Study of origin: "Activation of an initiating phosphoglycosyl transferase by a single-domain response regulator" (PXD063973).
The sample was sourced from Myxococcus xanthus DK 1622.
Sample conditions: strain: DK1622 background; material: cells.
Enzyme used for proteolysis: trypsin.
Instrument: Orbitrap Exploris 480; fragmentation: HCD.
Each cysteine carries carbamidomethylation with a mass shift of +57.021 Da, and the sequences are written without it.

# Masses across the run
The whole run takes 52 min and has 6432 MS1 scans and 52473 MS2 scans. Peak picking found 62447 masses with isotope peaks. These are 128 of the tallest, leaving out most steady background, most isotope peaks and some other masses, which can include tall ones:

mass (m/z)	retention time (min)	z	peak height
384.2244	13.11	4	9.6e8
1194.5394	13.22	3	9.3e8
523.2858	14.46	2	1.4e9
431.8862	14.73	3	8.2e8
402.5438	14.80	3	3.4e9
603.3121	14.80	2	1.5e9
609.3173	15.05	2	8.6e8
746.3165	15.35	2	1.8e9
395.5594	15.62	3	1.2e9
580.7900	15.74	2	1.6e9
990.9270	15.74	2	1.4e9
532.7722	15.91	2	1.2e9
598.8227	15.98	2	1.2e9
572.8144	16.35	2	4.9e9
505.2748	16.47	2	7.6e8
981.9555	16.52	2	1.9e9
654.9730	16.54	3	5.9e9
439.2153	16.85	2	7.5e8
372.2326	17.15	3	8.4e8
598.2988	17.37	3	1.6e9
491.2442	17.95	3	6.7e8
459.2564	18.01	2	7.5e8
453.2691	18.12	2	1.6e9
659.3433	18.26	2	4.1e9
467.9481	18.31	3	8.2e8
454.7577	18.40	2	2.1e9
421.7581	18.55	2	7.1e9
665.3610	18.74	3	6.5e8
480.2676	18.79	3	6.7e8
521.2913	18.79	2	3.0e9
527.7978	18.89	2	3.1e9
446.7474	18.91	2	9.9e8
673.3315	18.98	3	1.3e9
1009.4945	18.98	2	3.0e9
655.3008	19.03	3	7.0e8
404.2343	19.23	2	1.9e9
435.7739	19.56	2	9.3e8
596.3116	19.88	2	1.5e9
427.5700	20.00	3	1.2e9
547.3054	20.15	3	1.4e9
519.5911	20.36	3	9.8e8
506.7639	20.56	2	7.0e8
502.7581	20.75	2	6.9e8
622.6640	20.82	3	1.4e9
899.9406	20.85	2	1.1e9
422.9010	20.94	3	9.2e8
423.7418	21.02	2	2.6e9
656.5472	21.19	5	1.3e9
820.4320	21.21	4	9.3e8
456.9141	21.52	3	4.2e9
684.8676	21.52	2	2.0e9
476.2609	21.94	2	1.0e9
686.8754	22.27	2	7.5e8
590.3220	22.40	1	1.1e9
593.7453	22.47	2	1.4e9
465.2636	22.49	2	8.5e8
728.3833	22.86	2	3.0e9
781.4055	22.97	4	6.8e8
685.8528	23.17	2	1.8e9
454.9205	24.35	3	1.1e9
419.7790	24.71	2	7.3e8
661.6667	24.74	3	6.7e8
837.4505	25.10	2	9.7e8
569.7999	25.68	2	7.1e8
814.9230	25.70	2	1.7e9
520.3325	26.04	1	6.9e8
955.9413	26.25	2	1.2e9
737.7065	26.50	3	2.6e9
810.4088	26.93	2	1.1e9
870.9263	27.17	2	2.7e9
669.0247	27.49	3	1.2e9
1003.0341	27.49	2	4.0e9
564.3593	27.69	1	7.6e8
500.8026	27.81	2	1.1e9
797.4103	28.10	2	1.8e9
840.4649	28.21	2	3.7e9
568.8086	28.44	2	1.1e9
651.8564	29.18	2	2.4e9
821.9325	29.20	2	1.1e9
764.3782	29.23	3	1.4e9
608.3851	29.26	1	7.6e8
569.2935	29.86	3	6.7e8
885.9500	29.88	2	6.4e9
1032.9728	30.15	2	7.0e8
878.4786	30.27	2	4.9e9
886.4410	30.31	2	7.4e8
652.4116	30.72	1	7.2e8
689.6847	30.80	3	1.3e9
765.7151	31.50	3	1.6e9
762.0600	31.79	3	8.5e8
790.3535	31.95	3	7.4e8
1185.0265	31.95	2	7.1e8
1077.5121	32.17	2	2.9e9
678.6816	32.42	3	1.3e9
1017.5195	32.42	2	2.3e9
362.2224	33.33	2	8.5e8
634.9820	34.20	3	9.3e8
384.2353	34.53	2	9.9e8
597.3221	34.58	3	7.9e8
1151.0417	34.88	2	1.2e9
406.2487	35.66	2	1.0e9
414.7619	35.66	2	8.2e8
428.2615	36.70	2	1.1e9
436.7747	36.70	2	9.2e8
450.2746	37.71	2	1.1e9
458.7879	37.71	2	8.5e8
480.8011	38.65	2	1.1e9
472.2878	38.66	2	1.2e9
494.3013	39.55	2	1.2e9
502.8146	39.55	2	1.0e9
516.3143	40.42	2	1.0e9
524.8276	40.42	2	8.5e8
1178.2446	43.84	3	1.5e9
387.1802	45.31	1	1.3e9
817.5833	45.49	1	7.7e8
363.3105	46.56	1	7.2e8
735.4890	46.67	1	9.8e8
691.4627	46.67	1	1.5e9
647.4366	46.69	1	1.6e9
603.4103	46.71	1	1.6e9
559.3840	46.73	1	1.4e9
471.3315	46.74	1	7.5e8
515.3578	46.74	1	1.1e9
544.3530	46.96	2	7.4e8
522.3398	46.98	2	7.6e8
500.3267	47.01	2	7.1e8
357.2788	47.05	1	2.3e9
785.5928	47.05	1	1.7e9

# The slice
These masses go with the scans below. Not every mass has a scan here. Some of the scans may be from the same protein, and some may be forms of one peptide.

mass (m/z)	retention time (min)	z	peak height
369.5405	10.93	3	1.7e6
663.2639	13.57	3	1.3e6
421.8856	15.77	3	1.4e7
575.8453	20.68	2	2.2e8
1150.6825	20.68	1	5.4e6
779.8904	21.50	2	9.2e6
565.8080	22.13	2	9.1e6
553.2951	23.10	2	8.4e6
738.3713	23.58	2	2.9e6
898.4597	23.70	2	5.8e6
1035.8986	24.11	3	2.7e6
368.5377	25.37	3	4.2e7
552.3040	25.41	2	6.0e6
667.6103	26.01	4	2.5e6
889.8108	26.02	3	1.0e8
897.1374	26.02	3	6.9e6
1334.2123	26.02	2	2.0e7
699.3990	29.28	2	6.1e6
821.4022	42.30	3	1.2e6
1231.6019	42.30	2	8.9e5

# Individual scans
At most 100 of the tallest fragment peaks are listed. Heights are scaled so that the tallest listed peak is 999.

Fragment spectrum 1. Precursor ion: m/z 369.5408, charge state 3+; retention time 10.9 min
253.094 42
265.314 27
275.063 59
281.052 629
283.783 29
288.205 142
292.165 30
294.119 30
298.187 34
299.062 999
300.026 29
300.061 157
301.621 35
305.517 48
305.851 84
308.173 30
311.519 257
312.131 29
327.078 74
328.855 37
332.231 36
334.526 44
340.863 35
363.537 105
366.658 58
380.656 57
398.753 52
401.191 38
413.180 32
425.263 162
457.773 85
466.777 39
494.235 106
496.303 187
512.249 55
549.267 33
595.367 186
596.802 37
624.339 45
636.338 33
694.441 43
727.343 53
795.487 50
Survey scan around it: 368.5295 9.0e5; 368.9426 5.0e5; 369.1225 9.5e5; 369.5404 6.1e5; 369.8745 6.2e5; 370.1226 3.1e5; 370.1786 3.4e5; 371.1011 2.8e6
Candidate sequences: no reliable match

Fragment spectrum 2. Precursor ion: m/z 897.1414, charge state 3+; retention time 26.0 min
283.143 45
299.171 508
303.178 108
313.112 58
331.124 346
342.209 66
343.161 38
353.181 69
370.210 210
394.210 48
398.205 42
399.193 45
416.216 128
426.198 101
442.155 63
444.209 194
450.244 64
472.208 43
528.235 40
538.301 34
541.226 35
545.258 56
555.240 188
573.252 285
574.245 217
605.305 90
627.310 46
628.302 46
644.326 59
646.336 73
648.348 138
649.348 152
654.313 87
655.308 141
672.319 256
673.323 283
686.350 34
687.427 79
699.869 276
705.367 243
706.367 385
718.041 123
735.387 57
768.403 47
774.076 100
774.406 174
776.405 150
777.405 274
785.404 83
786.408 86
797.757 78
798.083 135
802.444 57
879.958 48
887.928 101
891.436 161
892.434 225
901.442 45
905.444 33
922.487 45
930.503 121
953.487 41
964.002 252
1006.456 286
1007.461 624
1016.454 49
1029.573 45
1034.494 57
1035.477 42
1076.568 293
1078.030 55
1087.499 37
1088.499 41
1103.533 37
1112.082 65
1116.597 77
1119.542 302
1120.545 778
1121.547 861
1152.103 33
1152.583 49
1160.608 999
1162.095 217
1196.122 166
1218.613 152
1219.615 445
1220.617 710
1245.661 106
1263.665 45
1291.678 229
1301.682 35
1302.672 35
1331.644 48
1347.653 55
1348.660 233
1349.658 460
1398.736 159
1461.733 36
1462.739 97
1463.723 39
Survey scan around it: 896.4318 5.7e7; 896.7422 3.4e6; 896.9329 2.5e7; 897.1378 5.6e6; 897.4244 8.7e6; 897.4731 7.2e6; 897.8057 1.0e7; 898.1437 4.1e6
Candidate sequences: no confident match

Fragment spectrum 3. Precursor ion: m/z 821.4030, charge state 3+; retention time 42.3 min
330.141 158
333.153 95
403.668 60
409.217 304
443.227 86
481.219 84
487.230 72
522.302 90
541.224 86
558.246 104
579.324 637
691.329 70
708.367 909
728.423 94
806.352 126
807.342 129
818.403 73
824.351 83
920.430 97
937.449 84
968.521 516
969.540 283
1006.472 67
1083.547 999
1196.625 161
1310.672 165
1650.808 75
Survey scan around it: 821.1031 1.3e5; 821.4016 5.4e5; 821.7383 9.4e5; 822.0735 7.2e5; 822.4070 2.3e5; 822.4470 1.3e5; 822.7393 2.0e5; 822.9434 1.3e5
Candidate sequences:
* ANFQDTFLSGANIDFIEGLYAR - almost certain, 99%
Protein: oxoglutarate dehydrogenase (succinyl-transferring) (sucA, Q1CZK3)
Peaks accounted for: 330.141 -> int(SGAN), 333.153 -> b3, 409.217 -> y3, 522.302 -> y4, 579.324 -> y5, 691.329 -> y6-NH3, 708.367 -> y6, 806.352 -> b7-H2O, 807.342 -> b7-NH3, 824.351 -> b7, 920.430 -> b8-NH3, 937.449 -> b8, 968.521 -> y8, 1006.472 -> b9-H2O, 1083.547 -> y9, 1196.625 -> y10, 1310.672 -> y11

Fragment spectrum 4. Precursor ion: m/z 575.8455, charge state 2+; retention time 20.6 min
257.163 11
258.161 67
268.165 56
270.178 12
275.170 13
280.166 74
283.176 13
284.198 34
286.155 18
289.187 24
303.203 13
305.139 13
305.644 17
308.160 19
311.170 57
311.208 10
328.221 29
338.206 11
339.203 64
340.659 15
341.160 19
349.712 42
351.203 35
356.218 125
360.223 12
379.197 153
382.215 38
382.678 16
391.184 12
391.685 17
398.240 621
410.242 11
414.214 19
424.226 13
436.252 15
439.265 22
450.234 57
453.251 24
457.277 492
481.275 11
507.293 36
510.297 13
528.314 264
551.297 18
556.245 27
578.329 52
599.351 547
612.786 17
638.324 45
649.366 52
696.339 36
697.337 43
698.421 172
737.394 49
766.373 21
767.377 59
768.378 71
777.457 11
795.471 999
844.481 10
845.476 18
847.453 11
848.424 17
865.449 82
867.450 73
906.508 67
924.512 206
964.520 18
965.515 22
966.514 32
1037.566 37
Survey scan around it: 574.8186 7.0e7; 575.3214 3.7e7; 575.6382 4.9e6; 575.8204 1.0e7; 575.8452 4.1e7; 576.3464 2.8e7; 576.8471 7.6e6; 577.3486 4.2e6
Candidate sequences:
* LLEPVAAPAAAK - almost certain, 99%
Protein: oxoglutarate dehydrogenase (succinyl-transferring) (sucA, Q1CZK3)
Peaks accounted for: 268.165 -> int(PVA), 289.187 -> y3, 311.170 -> int(AAPA), 328.221 -> a3, 338.206 -> b3-H2O, 339.203 -> int(PVAA), 349.712 -> y8++, 356.218 -> b3, 360.223 -> y4, 398.240 -> y9++, 436.252 -> int(PVAAP), 457.277 -> y5, 507.293 -> int(PVAAPA), 510.297 -> y11-H2O++, 528.314 -> y6, 599.351 -> y7, 698.421 -> y8, 795.471 -> y9, 906.508 -> y10-H2O, 924.512 -> y10

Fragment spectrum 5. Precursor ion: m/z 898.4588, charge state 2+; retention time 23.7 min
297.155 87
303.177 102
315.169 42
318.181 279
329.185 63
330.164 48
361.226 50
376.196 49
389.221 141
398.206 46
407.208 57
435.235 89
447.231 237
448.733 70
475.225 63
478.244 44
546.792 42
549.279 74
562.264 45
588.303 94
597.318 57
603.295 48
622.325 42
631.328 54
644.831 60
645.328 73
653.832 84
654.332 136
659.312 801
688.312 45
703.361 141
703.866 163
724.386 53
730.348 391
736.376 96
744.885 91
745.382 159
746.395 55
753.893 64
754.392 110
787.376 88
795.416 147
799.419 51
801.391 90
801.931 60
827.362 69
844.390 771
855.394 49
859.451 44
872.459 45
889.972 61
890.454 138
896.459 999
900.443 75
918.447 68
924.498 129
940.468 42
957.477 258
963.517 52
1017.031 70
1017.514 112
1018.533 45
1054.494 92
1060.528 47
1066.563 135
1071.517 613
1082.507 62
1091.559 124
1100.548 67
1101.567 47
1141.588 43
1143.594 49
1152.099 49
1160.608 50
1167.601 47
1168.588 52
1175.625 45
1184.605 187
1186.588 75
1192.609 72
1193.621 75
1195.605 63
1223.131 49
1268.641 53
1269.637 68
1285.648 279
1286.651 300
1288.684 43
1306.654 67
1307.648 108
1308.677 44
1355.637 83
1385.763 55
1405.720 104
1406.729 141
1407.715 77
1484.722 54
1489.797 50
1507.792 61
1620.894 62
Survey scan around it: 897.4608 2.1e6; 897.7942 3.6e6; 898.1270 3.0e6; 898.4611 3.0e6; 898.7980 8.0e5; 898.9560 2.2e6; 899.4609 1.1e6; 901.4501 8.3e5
Candidate sequences:
* LVVECEGLPPVQGN(deam)GAR - almost certain, 98%
Protein: histidine kinase (MXAN_0928, Q1DDT4)
Peaks accounted for: 303.177 -> y3, 448.733 -> y9++, 475.225 -> y5, 730.348 -> b6, 872.459 -> a8, 896.459 -> y9, 900.443 -> b8, 1066.563 -> y11, 1193.621 -> b11, 1195.605 -> y12, 1355.637 -> y13

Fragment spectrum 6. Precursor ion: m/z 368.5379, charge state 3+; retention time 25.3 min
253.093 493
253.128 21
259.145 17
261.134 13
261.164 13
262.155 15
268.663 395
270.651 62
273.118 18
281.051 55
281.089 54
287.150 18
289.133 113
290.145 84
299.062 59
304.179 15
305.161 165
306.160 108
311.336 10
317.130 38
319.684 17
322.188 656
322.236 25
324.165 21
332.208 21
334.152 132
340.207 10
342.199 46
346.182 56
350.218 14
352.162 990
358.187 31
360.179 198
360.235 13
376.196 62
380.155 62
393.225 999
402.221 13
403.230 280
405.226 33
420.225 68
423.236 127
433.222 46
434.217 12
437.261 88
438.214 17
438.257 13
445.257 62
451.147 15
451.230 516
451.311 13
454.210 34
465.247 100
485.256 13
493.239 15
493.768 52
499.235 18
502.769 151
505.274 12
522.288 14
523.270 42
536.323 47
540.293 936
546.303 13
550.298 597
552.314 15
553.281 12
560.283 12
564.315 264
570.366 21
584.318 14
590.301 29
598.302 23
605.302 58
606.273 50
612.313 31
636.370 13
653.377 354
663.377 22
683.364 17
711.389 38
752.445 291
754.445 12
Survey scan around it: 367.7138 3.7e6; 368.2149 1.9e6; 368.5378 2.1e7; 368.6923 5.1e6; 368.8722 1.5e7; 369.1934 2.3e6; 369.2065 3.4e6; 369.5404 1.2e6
Candidate sequences:
* VDHVIFAFR - almost certain, 99%
Protein: oxoglutarate dehydrogenase (succinyl-transferring) (sucA, Q1CZK3)
Peaks accounted for: 253.093 -> int(DH), 270.651 -> y4++, 304.179 -> y2-H2O, 305.161 -> y2-NH3, 322.188 -> y2, 324.165 -> a3, 334.152 -> b3-H2O, 350.218 -> int(HVI), 352.162 -> b3, 376.196 -> y3-NH3, 393.225 -> y3, 423.236 -> a4, 433.222 -> b4-H2O, 445.257 -> y7++, 451.230 -> b4, 465.247 -> b8++, 493.768 -> y8-H2O++, 502.769 -> y8++, 523.270 -> y4-NH3, 536.323 -> a5, 540.293 -> y4, 546.303 -> b5-H2O, 564.315 -> b5, 653.377 -> y5, 711.389 -> b6, 752.445 -> y6

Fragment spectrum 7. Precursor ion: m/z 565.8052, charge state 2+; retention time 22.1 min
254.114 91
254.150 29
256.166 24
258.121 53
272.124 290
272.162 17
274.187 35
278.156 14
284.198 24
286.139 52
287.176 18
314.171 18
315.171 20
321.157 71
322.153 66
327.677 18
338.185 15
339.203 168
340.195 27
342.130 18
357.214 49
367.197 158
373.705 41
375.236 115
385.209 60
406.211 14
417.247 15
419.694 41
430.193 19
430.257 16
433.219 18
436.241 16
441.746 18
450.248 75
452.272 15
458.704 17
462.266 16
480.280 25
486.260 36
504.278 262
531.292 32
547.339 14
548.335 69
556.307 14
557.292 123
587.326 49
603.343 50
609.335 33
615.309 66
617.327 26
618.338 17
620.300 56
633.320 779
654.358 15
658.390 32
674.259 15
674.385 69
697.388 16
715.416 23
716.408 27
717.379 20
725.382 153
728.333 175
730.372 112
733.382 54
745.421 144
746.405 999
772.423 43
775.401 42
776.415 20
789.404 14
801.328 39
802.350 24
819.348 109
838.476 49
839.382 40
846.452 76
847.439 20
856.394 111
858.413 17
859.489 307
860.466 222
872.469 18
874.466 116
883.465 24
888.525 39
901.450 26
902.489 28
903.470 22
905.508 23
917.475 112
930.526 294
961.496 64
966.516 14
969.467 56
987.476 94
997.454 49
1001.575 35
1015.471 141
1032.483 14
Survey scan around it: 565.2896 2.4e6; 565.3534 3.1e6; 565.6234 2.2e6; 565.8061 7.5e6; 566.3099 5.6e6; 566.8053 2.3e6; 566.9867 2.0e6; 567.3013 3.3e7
Candidate sequences:
* EAALLEETVR - almost certain, 99%
Protein: histidine kinase (MXAN_0928, Q1DDT4)
Peaks accounted for: 254.114 -> b3-H2O, 256.166 -> int(AAL), 272.124 -> b3, 274.187 -> y2, 357.214 -> a4, 367.197 -> b4-H2O, 373.705 -> y6++, 375.236 -> y3, 385.209 -> b4, 480.280 -> b5-H2O, 504.278 -> y4, 557.292 -> parent-NH3++, 615.309 -> y5-H2O, 633.320 -> y5, 746.405 -> y6, 859.489 -> y7, 930.526 -> y8
Probable second peptide in the scan: GTIDAAVESIR, 2+, precursor 566.31. Ions: 272.162 -> b3, 603.343 -> y5, 674.385 -> y6, 745.421 -> y7

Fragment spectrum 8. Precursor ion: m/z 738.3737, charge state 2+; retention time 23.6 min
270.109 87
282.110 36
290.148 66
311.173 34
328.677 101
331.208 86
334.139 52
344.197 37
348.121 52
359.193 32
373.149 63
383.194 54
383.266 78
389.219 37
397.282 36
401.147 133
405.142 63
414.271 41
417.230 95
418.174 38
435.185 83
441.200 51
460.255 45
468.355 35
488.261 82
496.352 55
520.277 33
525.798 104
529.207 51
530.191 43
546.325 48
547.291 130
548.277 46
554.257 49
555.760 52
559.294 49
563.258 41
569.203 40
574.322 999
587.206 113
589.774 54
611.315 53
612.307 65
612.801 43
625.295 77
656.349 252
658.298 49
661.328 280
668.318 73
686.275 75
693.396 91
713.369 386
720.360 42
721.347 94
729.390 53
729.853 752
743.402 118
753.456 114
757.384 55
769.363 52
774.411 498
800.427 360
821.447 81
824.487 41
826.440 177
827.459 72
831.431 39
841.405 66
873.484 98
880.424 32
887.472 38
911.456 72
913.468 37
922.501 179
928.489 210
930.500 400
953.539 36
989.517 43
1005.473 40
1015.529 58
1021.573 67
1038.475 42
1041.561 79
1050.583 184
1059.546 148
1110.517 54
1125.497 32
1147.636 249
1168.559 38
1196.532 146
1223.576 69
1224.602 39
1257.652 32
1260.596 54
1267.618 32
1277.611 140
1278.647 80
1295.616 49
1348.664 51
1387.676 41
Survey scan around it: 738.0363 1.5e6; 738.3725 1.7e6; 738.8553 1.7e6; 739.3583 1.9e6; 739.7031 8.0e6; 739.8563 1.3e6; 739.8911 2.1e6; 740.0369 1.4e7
Candidate sequences:
* AFDTLQGPTVN(deam)GVR - about even, 55%
Protein: histidine kinase (MXAN_0928, Q1DDT4), if the peptide is right
Peaks accounted for: 331.208 -> y3, 334.139 -> b3, 435.185 -> b4, 520.277 -> a5, 548.277 -> b5, 729.853 -> parent-NH3++, 743.402 -> y7, 800.427 -> y8, 911.456 -> y9-NH3, 928.489 -> y9, 1041.561 -> y10, 1257.652 -> y12, 1387.676 -> y13-NH3

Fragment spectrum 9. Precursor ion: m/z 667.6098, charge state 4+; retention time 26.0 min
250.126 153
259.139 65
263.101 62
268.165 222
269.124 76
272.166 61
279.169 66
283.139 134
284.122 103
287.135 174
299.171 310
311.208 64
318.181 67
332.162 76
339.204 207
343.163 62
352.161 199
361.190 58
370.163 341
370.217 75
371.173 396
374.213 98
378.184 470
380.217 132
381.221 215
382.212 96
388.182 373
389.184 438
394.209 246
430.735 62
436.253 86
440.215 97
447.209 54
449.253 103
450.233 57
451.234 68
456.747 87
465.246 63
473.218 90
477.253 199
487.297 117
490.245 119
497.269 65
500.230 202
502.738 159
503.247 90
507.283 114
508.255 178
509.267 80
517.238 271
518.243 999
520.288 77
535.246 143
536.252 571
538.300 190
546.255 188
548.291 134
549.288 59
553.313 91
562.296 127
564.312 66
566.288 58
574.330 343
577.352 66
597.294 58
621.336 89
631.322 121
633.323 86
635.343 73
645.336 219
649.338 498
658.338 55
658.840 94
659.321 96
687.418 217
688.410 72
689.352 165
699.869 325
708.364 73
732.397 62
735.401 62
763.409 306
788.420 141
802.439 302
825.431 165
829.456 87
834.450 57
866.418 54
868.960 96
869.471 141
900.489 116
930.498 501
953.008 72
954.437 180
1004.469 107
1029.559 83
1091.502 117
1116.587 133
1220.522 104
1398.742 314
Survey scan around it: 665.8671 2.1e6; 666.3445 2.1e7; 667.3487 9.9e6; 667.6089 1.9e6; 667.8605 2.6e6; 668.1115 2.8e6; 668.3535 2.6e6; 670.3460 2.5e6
Candidate sequences:
* AQVAPAPQPAPVAAPGQSVQDISLQAR - almost certain, 99%
Protein: oxoglutarate dehydrogenase (succinyl-transferring) (sucA, Q1CZK3)
Peaks accounted for: 268.165 -> int(VAP), 283.139 -> int(PGQ), 299.171 -> b3, 339.204 -> int(VAPA), 343.163 -> int(VQD), 374.213 -> y3, 394.209 -> int(PAPQ), 436.253 -> int(PAPVA), 449.253 -> b5-H2O, 450.233 -> b5-NH3, 456.747 -> y8-H2O++, 487.297 -> y4, 520.288 -> b6-H2O, 538.300 -> b6, 562.296 -> int(PAPQPA), 574.330 -> y5, 597.294 -> int(PGQSVQ), 635.343 -> b7, 687.418 -> y6, 699.869 -> y13++, 763.409 -> b8, 802.439 -> y7, 868.960 -> y17++, 930.498 -> y8, 953.008 -> y19++, 1029.559 -> y9, 1116.587 -> y10, 1398.742 -> y13

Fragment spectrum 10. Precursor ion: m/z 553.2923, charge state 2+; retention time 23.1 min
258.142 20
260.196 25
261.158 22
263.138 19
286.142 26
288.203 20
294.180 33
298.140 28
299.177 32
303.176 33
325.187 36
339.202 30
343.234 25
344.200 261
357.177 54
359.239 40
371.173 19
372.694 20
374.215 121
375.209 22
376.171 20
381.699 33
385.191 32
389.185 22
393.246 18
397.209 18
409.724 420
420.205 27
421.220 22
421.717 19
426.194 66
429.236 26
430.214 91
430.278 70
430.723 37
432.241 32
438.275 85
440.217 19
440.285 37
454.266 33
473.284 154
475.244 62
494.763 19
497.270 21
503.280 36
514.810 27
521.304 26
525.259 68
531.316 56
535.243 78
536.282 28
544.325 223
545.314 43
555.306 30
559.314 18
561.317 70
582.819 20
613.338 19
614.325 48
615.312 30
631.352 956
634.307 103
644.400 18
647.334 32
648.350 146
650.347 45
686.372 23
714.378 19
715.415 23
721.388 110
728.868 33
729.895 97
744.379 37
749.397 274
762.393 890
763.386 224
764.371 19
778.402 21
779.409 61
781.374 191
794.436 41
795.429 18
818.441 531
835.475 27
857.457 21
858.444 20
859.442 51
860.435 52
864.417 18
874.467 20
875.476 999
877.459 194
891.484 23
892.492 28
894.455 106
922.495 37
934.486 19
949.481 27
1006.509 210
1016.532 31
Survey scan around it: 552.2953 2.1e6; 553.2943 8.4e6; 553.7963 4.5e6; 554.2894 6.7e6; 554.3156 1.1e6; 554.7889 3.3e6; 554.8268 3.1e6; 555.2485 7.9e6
Candidate sequences:
* VMLMSAVAQR - highly likely, 90%
Protein: histidine kinase (MXAN_0928, Q1DDT4)
Peaks accounted for: 258.142 -> int(SAV), 303.176 -> y2, 344.200 -> b3, 372.694 -> y7-H2O++, 374.215 -> y3, 376.171 -> int(MLM), 381.699 -> y7++, 389.185 -> int(MSAV), 429.236 -> y8-H2O++, 473.284 -> y4, 475.244 -> b4, 494.763 -> y9-H2O++, 544.325 -> y5, 613.338 -> y6-H2O, 614.325 -> y6-NH3, 631.352 -> y6, 714.378 -> b7-H2O, 744.379 -> y7-H2O, 762.393 -> y7, 857.457 -> y8-H2O, 858.444 -> y8-NH3, 875.476 -> y8, 1006.509 -> y9

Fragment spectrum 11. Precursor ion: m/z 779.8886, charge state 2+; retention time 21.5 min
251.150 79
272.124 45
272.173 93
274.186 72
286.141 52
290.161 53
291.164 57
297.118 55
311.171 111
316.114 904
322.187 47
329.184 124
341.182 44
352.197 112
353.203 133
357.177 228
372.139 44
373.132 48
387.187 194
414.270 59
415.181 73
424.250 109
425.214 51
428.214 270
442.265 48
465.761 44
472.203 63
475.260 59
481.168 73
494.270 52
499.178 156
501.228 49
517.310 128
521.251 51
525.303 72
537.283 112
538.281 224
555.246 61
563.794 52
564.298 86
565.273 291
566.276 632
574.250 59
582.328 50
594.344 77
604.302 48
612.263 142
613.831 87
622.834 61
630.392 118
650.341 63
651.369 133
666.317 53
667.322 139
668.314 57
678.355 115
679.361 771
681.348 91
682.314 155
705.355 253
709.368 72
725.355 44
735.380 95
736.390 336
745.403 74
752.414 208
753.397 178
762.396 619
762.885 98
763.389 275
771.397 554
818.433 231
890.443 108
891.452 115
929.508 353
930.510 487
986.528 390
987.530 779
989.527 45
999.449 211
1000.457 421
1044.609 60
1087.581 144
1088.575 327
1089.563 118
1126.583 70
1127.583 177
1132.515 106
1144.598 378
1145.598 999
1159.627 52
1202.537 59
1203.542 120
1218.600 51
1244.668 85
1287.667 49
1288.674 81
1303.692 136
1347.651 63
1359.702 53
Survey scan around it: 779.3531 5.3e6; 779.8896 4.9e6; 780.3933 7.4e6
Candidate sequences:
* AEDVGTGPSDLGSVVR - almost certain, 99%
Protein: histidine kinase (MXAN_0928, Q1DDT4)
Peaks accounted for: 274.186 -> y2, 316.114 -> b3, 387.187 -> a4, 415.181 -> b4, 472.203 -> b5, 517.310 -> y5, 555.246 -> b6-H2O, 563.794 -> y12-H2O++, 564.298 -> y12-NH3++, 612.263 -> b7-H2O, 613.831 -> y13-NH3++, 630.392 -> y6, 929.508 -> y9, 986.528 -> y10, 1087.581 -> y11, 1126.583 -> y12-H2O, 1127.583 -> y12-NH3, 1144.598 -> y12

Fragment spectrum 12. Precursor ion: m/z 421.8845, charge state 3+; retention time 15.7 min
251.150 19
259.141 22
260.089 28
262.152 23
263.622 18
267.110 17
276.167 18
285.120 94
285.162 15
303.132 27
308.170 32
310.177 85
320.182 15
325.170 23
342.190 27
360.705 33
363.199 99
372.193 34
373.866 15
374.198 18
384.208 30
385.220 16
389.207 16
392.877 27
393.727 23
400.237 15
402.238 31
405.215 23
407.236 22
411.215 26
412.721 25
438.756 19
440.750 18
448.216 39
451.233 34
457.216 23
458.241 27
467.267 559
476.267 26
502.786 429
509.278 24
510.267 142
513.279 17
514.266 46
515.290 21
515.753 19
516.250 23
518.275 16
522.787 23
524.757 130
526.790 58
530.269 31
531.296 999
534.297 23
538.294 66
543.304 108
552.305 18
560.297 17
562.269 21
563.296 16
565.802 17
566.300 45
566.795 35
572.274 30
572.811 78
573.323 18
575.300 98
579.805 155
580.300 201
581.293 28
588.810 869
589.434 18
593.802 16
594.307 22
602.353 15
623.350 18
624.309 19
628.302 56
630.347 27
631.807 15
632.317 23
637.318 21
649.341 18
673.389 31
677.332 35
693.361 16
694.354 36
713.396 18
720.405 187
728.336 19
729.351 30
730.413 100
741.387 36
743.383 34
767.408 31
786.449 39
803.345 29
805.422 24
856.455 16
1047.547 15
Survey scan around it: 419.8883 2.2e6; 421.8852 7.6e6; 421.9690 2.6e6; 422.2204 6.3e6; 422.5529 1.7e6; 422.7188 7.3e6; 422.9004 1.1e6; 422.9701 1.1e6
Candidate sequences:
* SN(deam)GAGRPIFSTR - almost certain, 99%
Protein: oxoglutarate dehydrogenase (succinyl-transferring) (sucA, Q1CZK3)
Peaks accounted for: 259.141 -> y2-NH3, 260.089 -> b3, 263.622 -> b6-H2O++, 276.167 -> y2, 342.190 -> int(GAGR), 360.705 -> y6++, 363.199 -> y3, 392.877 -> y11+++, 438.756 -> y7++, 451.233 -> b9++, 467.267 -> y8++, 502.786 -> y9++, 510.267 -> y4, 522.787 -> y10-NH3++, 531.296 -> y10++, 579.805 -> y11-H2O++, 580.300 -> y11-NH3++, 588.810 -> y11++, 623.350 -> y5, 720.405 -> y6

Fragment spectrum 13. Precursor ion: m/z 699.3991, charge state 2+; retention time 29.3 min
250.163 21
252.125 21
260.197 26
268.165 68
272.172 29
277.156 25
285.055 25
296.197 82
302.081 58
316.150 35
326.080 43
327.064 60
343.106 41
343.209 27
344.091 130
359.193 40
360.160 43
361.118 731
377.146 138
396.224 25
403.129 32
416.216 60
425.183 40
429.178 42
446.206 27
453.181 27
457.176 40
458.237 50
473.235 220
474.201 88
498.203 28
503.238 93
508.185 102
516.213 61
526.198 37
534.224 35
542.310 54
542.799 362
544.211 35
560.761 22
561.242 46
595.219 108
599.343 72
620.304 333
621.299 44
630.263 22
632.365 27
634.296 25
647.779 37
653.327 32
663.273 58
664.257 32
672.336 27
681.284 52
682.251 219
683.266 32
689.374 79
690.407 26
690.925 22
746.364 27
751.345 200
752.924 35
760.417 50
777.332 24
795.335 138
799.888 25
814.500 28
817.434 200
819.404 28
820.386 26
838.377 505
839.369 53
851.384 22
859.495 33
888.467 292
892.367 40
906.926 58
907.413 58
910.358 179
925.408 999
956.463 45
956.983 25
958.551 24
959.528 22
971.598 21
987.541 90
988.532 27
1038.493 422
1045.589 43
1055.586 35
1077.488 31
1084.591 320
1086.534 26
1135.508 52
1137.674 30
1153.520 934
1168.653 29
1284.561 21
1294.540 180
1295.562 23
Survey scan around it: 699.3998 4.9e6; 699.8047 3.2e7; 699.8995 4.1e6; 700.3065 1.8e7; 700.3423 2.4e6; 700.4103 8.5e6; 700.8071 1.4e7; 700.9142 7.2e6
Candidate sequences:
* VTLPVAGAFAQAPR - almost certain, 99%
Protein: histidine kinase (MXAN_0928, Q1DDT4)
Peaks accounted for: 272.172 -> y2, 296.197 -> b3-H2O, 343.209 -> y3, 542.310 -> y5, 542.799 -> y11++, 599.343 -> y12++, 689.374 -> y6, 760.417 -> y7, 817.434 -> y8, 888.467 -> y9, 987.541 -> y10, 1055.586 -> b11, 1084.591 -> y11
Probable second peptide in the scan: NMDLSSMFGGDPK, 2+, precursor 699.80. Ions: 359.193 -> y3, 361.118 -> b3, 416.216 -> y4, 473.235 -> y5, 474.201 -> b4, 620.304 -> y6, 751.345 -> y7, 838.377 -> y8, 925.408 -> y9, 1038.493 -> y10, 1153.520 -> y11, 1284.561 -> y12

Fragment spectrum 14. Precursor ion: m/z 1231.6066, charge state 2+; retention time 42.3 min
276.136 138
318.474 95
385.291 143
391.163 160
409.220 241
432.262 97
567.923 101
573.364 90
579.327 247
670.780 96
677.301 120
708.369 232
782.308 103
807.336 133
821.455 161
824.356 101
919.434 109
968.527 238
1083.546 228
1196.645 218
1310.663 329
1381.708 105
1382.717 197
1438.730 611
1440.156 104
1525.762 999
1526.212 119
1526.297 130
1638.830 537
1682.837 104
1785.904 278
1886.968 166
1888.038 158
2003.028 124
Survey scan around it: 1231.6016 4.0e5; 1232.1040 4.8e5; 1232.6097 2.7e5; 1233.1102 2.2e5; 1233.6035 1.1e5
The same neutral mass as scan 3, in a different charge state and at about the same time. Shared peaks include that scan's b7, y3, y5, y6, y8, y9, y10 and y11.
Candidate sequences:
* ANFQDTFLSGANIDFIEGLYAR - almost certain, 99%
Protein: oxoglutarate dehydrogenase (succinyl-transferring) (sucA, Q1CZK3)
Peaks accounted for: 276.136 -> int(FQ), 391.163 -> int(FQD), 409.220 -> y3, 579.327 -> y5, 677.301 -> b6, 708.369 -> y6, 807.336 -> b7-NH3, 821.455 -> y7, 824.356 -> b7, 919.434 -> b8-H2O, 968.527 -> y8, 1083.546 -> y9, 1196.645 -> y10, 1310.663 -> y11, 1381.708 -> y12, 1438.730 -> y13, 1525.762 -> y14, 1638.830 -> y15, 1785.904 -> y16, 1886.968 -> y17

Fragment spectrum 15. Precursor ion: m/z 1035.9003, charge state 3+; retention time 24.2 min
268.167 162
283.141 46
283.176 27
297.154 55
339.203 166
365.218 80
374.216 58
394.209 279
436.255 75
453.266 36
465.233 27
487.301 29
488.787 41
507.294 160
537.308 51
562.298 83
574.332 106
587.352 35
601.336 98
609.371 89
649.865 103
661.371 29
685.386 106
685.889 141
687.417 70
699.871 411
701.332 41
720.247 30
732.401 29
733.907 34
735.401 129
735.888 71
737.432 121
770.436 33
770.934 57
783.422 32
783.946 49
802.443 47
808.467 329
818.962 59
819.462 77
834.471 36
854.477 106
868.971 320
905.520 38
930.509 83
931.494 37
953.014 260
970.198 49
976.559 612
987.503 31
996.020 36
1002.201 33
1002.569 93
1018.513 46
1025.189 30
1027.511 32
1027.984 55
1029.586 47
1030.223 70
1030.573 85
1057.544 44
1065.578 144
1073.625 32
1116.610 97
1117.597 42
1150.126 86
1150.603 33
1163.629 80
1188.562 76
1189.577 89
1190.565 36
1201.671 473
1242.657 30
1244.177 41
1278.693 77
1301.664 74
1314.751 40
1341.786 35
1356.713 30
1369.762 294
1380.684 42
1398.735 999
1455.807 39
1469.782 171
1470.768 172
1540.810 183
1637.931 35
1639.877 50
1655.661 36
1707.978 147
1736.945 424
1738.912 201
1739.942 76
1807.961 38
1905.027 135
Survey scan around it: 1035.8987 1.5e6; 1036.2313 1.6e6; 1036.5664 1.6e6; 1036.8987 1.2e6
Against scan 9, the neutral mass is about 438.27 Da heavier. Shared peaks include scan 9's y6, y7, y8, y10, y13, y13++, y17++ and y19++. Shifted by that mass: that scan's b3 to 737.432 (b8 here), b6 to 976.559 (b11 here), b7 to 1073.625 (b12 here), b8 to 1201.671 (b13 here).
Candidate sequences:
* GAAPK(me)AQVAPAPQPAPVAAPGQSVQDISLQAR - more likely than not, 80%
Protein: oxoglutarate dehydrogenase (succinyl-transferring) (sucA, Q1CZK3), if the peptide is right
Peaks accounted for: 268.167 -> int(VAP), 283.141 -> int(PGQ), 297.154 -> b4, 339.203 -> int(VAPA), 365.218 -> int(PAPV), 374.216 -> y3, 394.209 -> int(PAPQ), 436.255 -> int(PAPVA), 453.266 -> b10++, 487.301 -> y4, 488.787 -> b11++, 507.294 -> int(PAPVAA), 537.308 -> b12++, 562.298 -> int(PAPQPA), 574.332 -> y5, 601.336 -> b13++, 609.371 -> int(PK(me)AQVA), 649.865 -> b14++, 685.386 -> b15++, 685.889 -> b15++ 13C, 687.417 -> y6, 699.871 -> y13++, 733.907 -> b16++, 735.401 -> y14++, 737.432 -> b8, 802.443 -> y7, 808.467 -> b9, 818.962 -> b18++, 819.462 -> b18++ 13C, 854.477 -> b19++, 868.971 -> y17++, 905.520 -> b10, 930.509 -> y8, 953.014 -> y19++, 976.559 -> b11, 1029.586 -> y9, 1030.223 -> parent-NH3+++, 1065.578 -> y21++, 1073.625 -> b12, 1116.610 -> y10, 1201.671 -> b13, 1301.664 -> y12, 1369.762 -> b15, 1398.735 -> y13, 1469.782 -> y14, 1540.810 -> y15, 1639.877 -> y16, 1707.978 -> b19, 1736.945 -> y17, 1807.961 -> y18, 1905.027 -> y19

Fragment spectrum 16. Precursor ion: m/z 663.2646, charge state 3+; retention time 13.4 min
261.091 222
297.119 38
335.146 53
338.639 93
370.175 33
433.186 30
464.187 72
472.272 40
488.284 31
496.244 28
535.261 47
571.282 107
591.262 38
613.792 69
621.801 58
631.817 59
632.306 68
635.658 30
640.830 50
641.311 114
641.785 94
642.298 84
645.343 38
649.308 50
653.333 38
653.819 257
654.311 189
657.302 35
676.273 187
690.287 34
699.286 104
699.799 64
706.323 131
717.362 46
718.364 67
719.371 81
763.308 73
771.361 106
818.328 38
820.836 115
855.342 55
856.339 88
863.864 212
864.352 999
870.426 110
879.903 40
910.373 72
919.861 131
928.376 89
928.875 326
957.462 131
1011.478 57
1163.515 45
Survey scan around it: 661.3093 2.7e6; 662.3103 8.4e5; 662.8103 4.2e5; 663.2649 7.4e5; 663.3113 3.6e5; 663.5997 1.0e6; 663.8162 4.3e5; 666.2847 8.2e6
Candidate sequences:
* MESNEN(deam)RTDFSPDECR - highly likely, 90%
* MESN(deam)ENRTDFSPDECR - less likely, 5%
Protein: oxoglutarate dehydrogenase (succinyl-transferring) (sucA, Q1CZK3)
Peaks accounted for (best match): 261.091 -> b2, 335.146 -> y2, 338.639 -> y5++, 464.187 -> y3, 641.785 -> y10++, 676.273 -> y5, 690.287 -> y11-H2O++, 699.286 -> y11++, 763.308 -> y6, 818.328 -> b14-H2O++, 820.836 -> y13++, 855.342 -> y14-H2O++, 864.352 -> y14++, 910.373 -> y7, 919.861 -> y15-H2O++, 928.875 -> y15++

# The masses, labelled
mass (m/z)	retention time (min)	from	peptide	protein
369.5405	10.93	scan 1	no label	-
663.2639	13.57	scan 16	MESNEN(deam)RTDFSPDECR (site uncertain)	sucA
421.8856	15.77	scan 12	SN(deam)GAGRPIFSTR	sucA
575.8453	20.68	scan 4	LLEPVAAPAAAK	sucA
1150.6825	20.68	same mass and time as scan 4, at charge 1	LLEPVAAPAAAK	sucA
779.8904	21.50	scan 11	AEDVGTGPSDLGSVVR	histidine kinase (Q1DDT4)
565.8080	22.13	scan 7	EAALLEETVR	histidine kinase (Q1DDT4)
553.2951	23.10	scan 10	VMLMSAVAQR	histidine kinase (Q1DDT4)
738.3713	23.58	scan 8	AFDTLQGPTVN(deam)GVR (uncertain)	histidine kinase (Q1DDT4), if the peptide is right
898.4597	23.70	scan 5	LVVECEGLPPVQGN(deam)GAR	histidine kinase (Q1DDT4)
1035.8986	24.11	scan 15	GAAPK(me)AQVAPAPQPAPVAAPGQSVQDISLQAR (uncertain)	sucA, if the peptide is right
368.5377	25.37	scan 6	VDHVIFAFR	sucA
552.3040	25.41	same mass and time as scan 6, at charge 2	VDHVIFAFR	sucA
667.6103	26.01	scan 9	AQVAPAPQPAPVAAPGQSVQDISLQAR	sucA
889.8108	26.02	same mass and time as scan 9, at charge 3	AQVAPAPQPAPVAAPGQSVQDISLQAR	sucA
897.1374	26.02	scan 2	no label	-
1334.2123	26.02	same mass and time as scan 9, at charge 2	AQVAPAPQPAPVAAPGQSVQDISLQAR	sucA
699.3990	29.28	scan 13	VTLPVAGAFAQAPR	histidine kinase (Q1DDT4)
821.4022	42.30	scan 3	ANFQDTFLSGANIDFIEGLYAR	sucA
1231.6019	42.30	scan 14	ANFQDTFLSGANIDFIEGLYAR	sucA

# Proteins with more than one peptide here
- Scans 3, 4, 6, 9, 12, 14 and 16: 6 peptides of oxoglutarate dehydrogenase (succinyl-transferring) (sucA, Q1CZK3). These scans cover residues 2-23, 42-65, 75-110 and 200-215 of its 963 residues. Scan 15 may belong here too.
- Scans 5, 7, 10, 11 and 13: 5 peptides of histidine kinase (MXAN_0928, Q1DDT4). These scans cover residues 8-17, 47-56, 162-177, 193-209 and 312-325 of its 334 residues. Scan 8 may belong here too.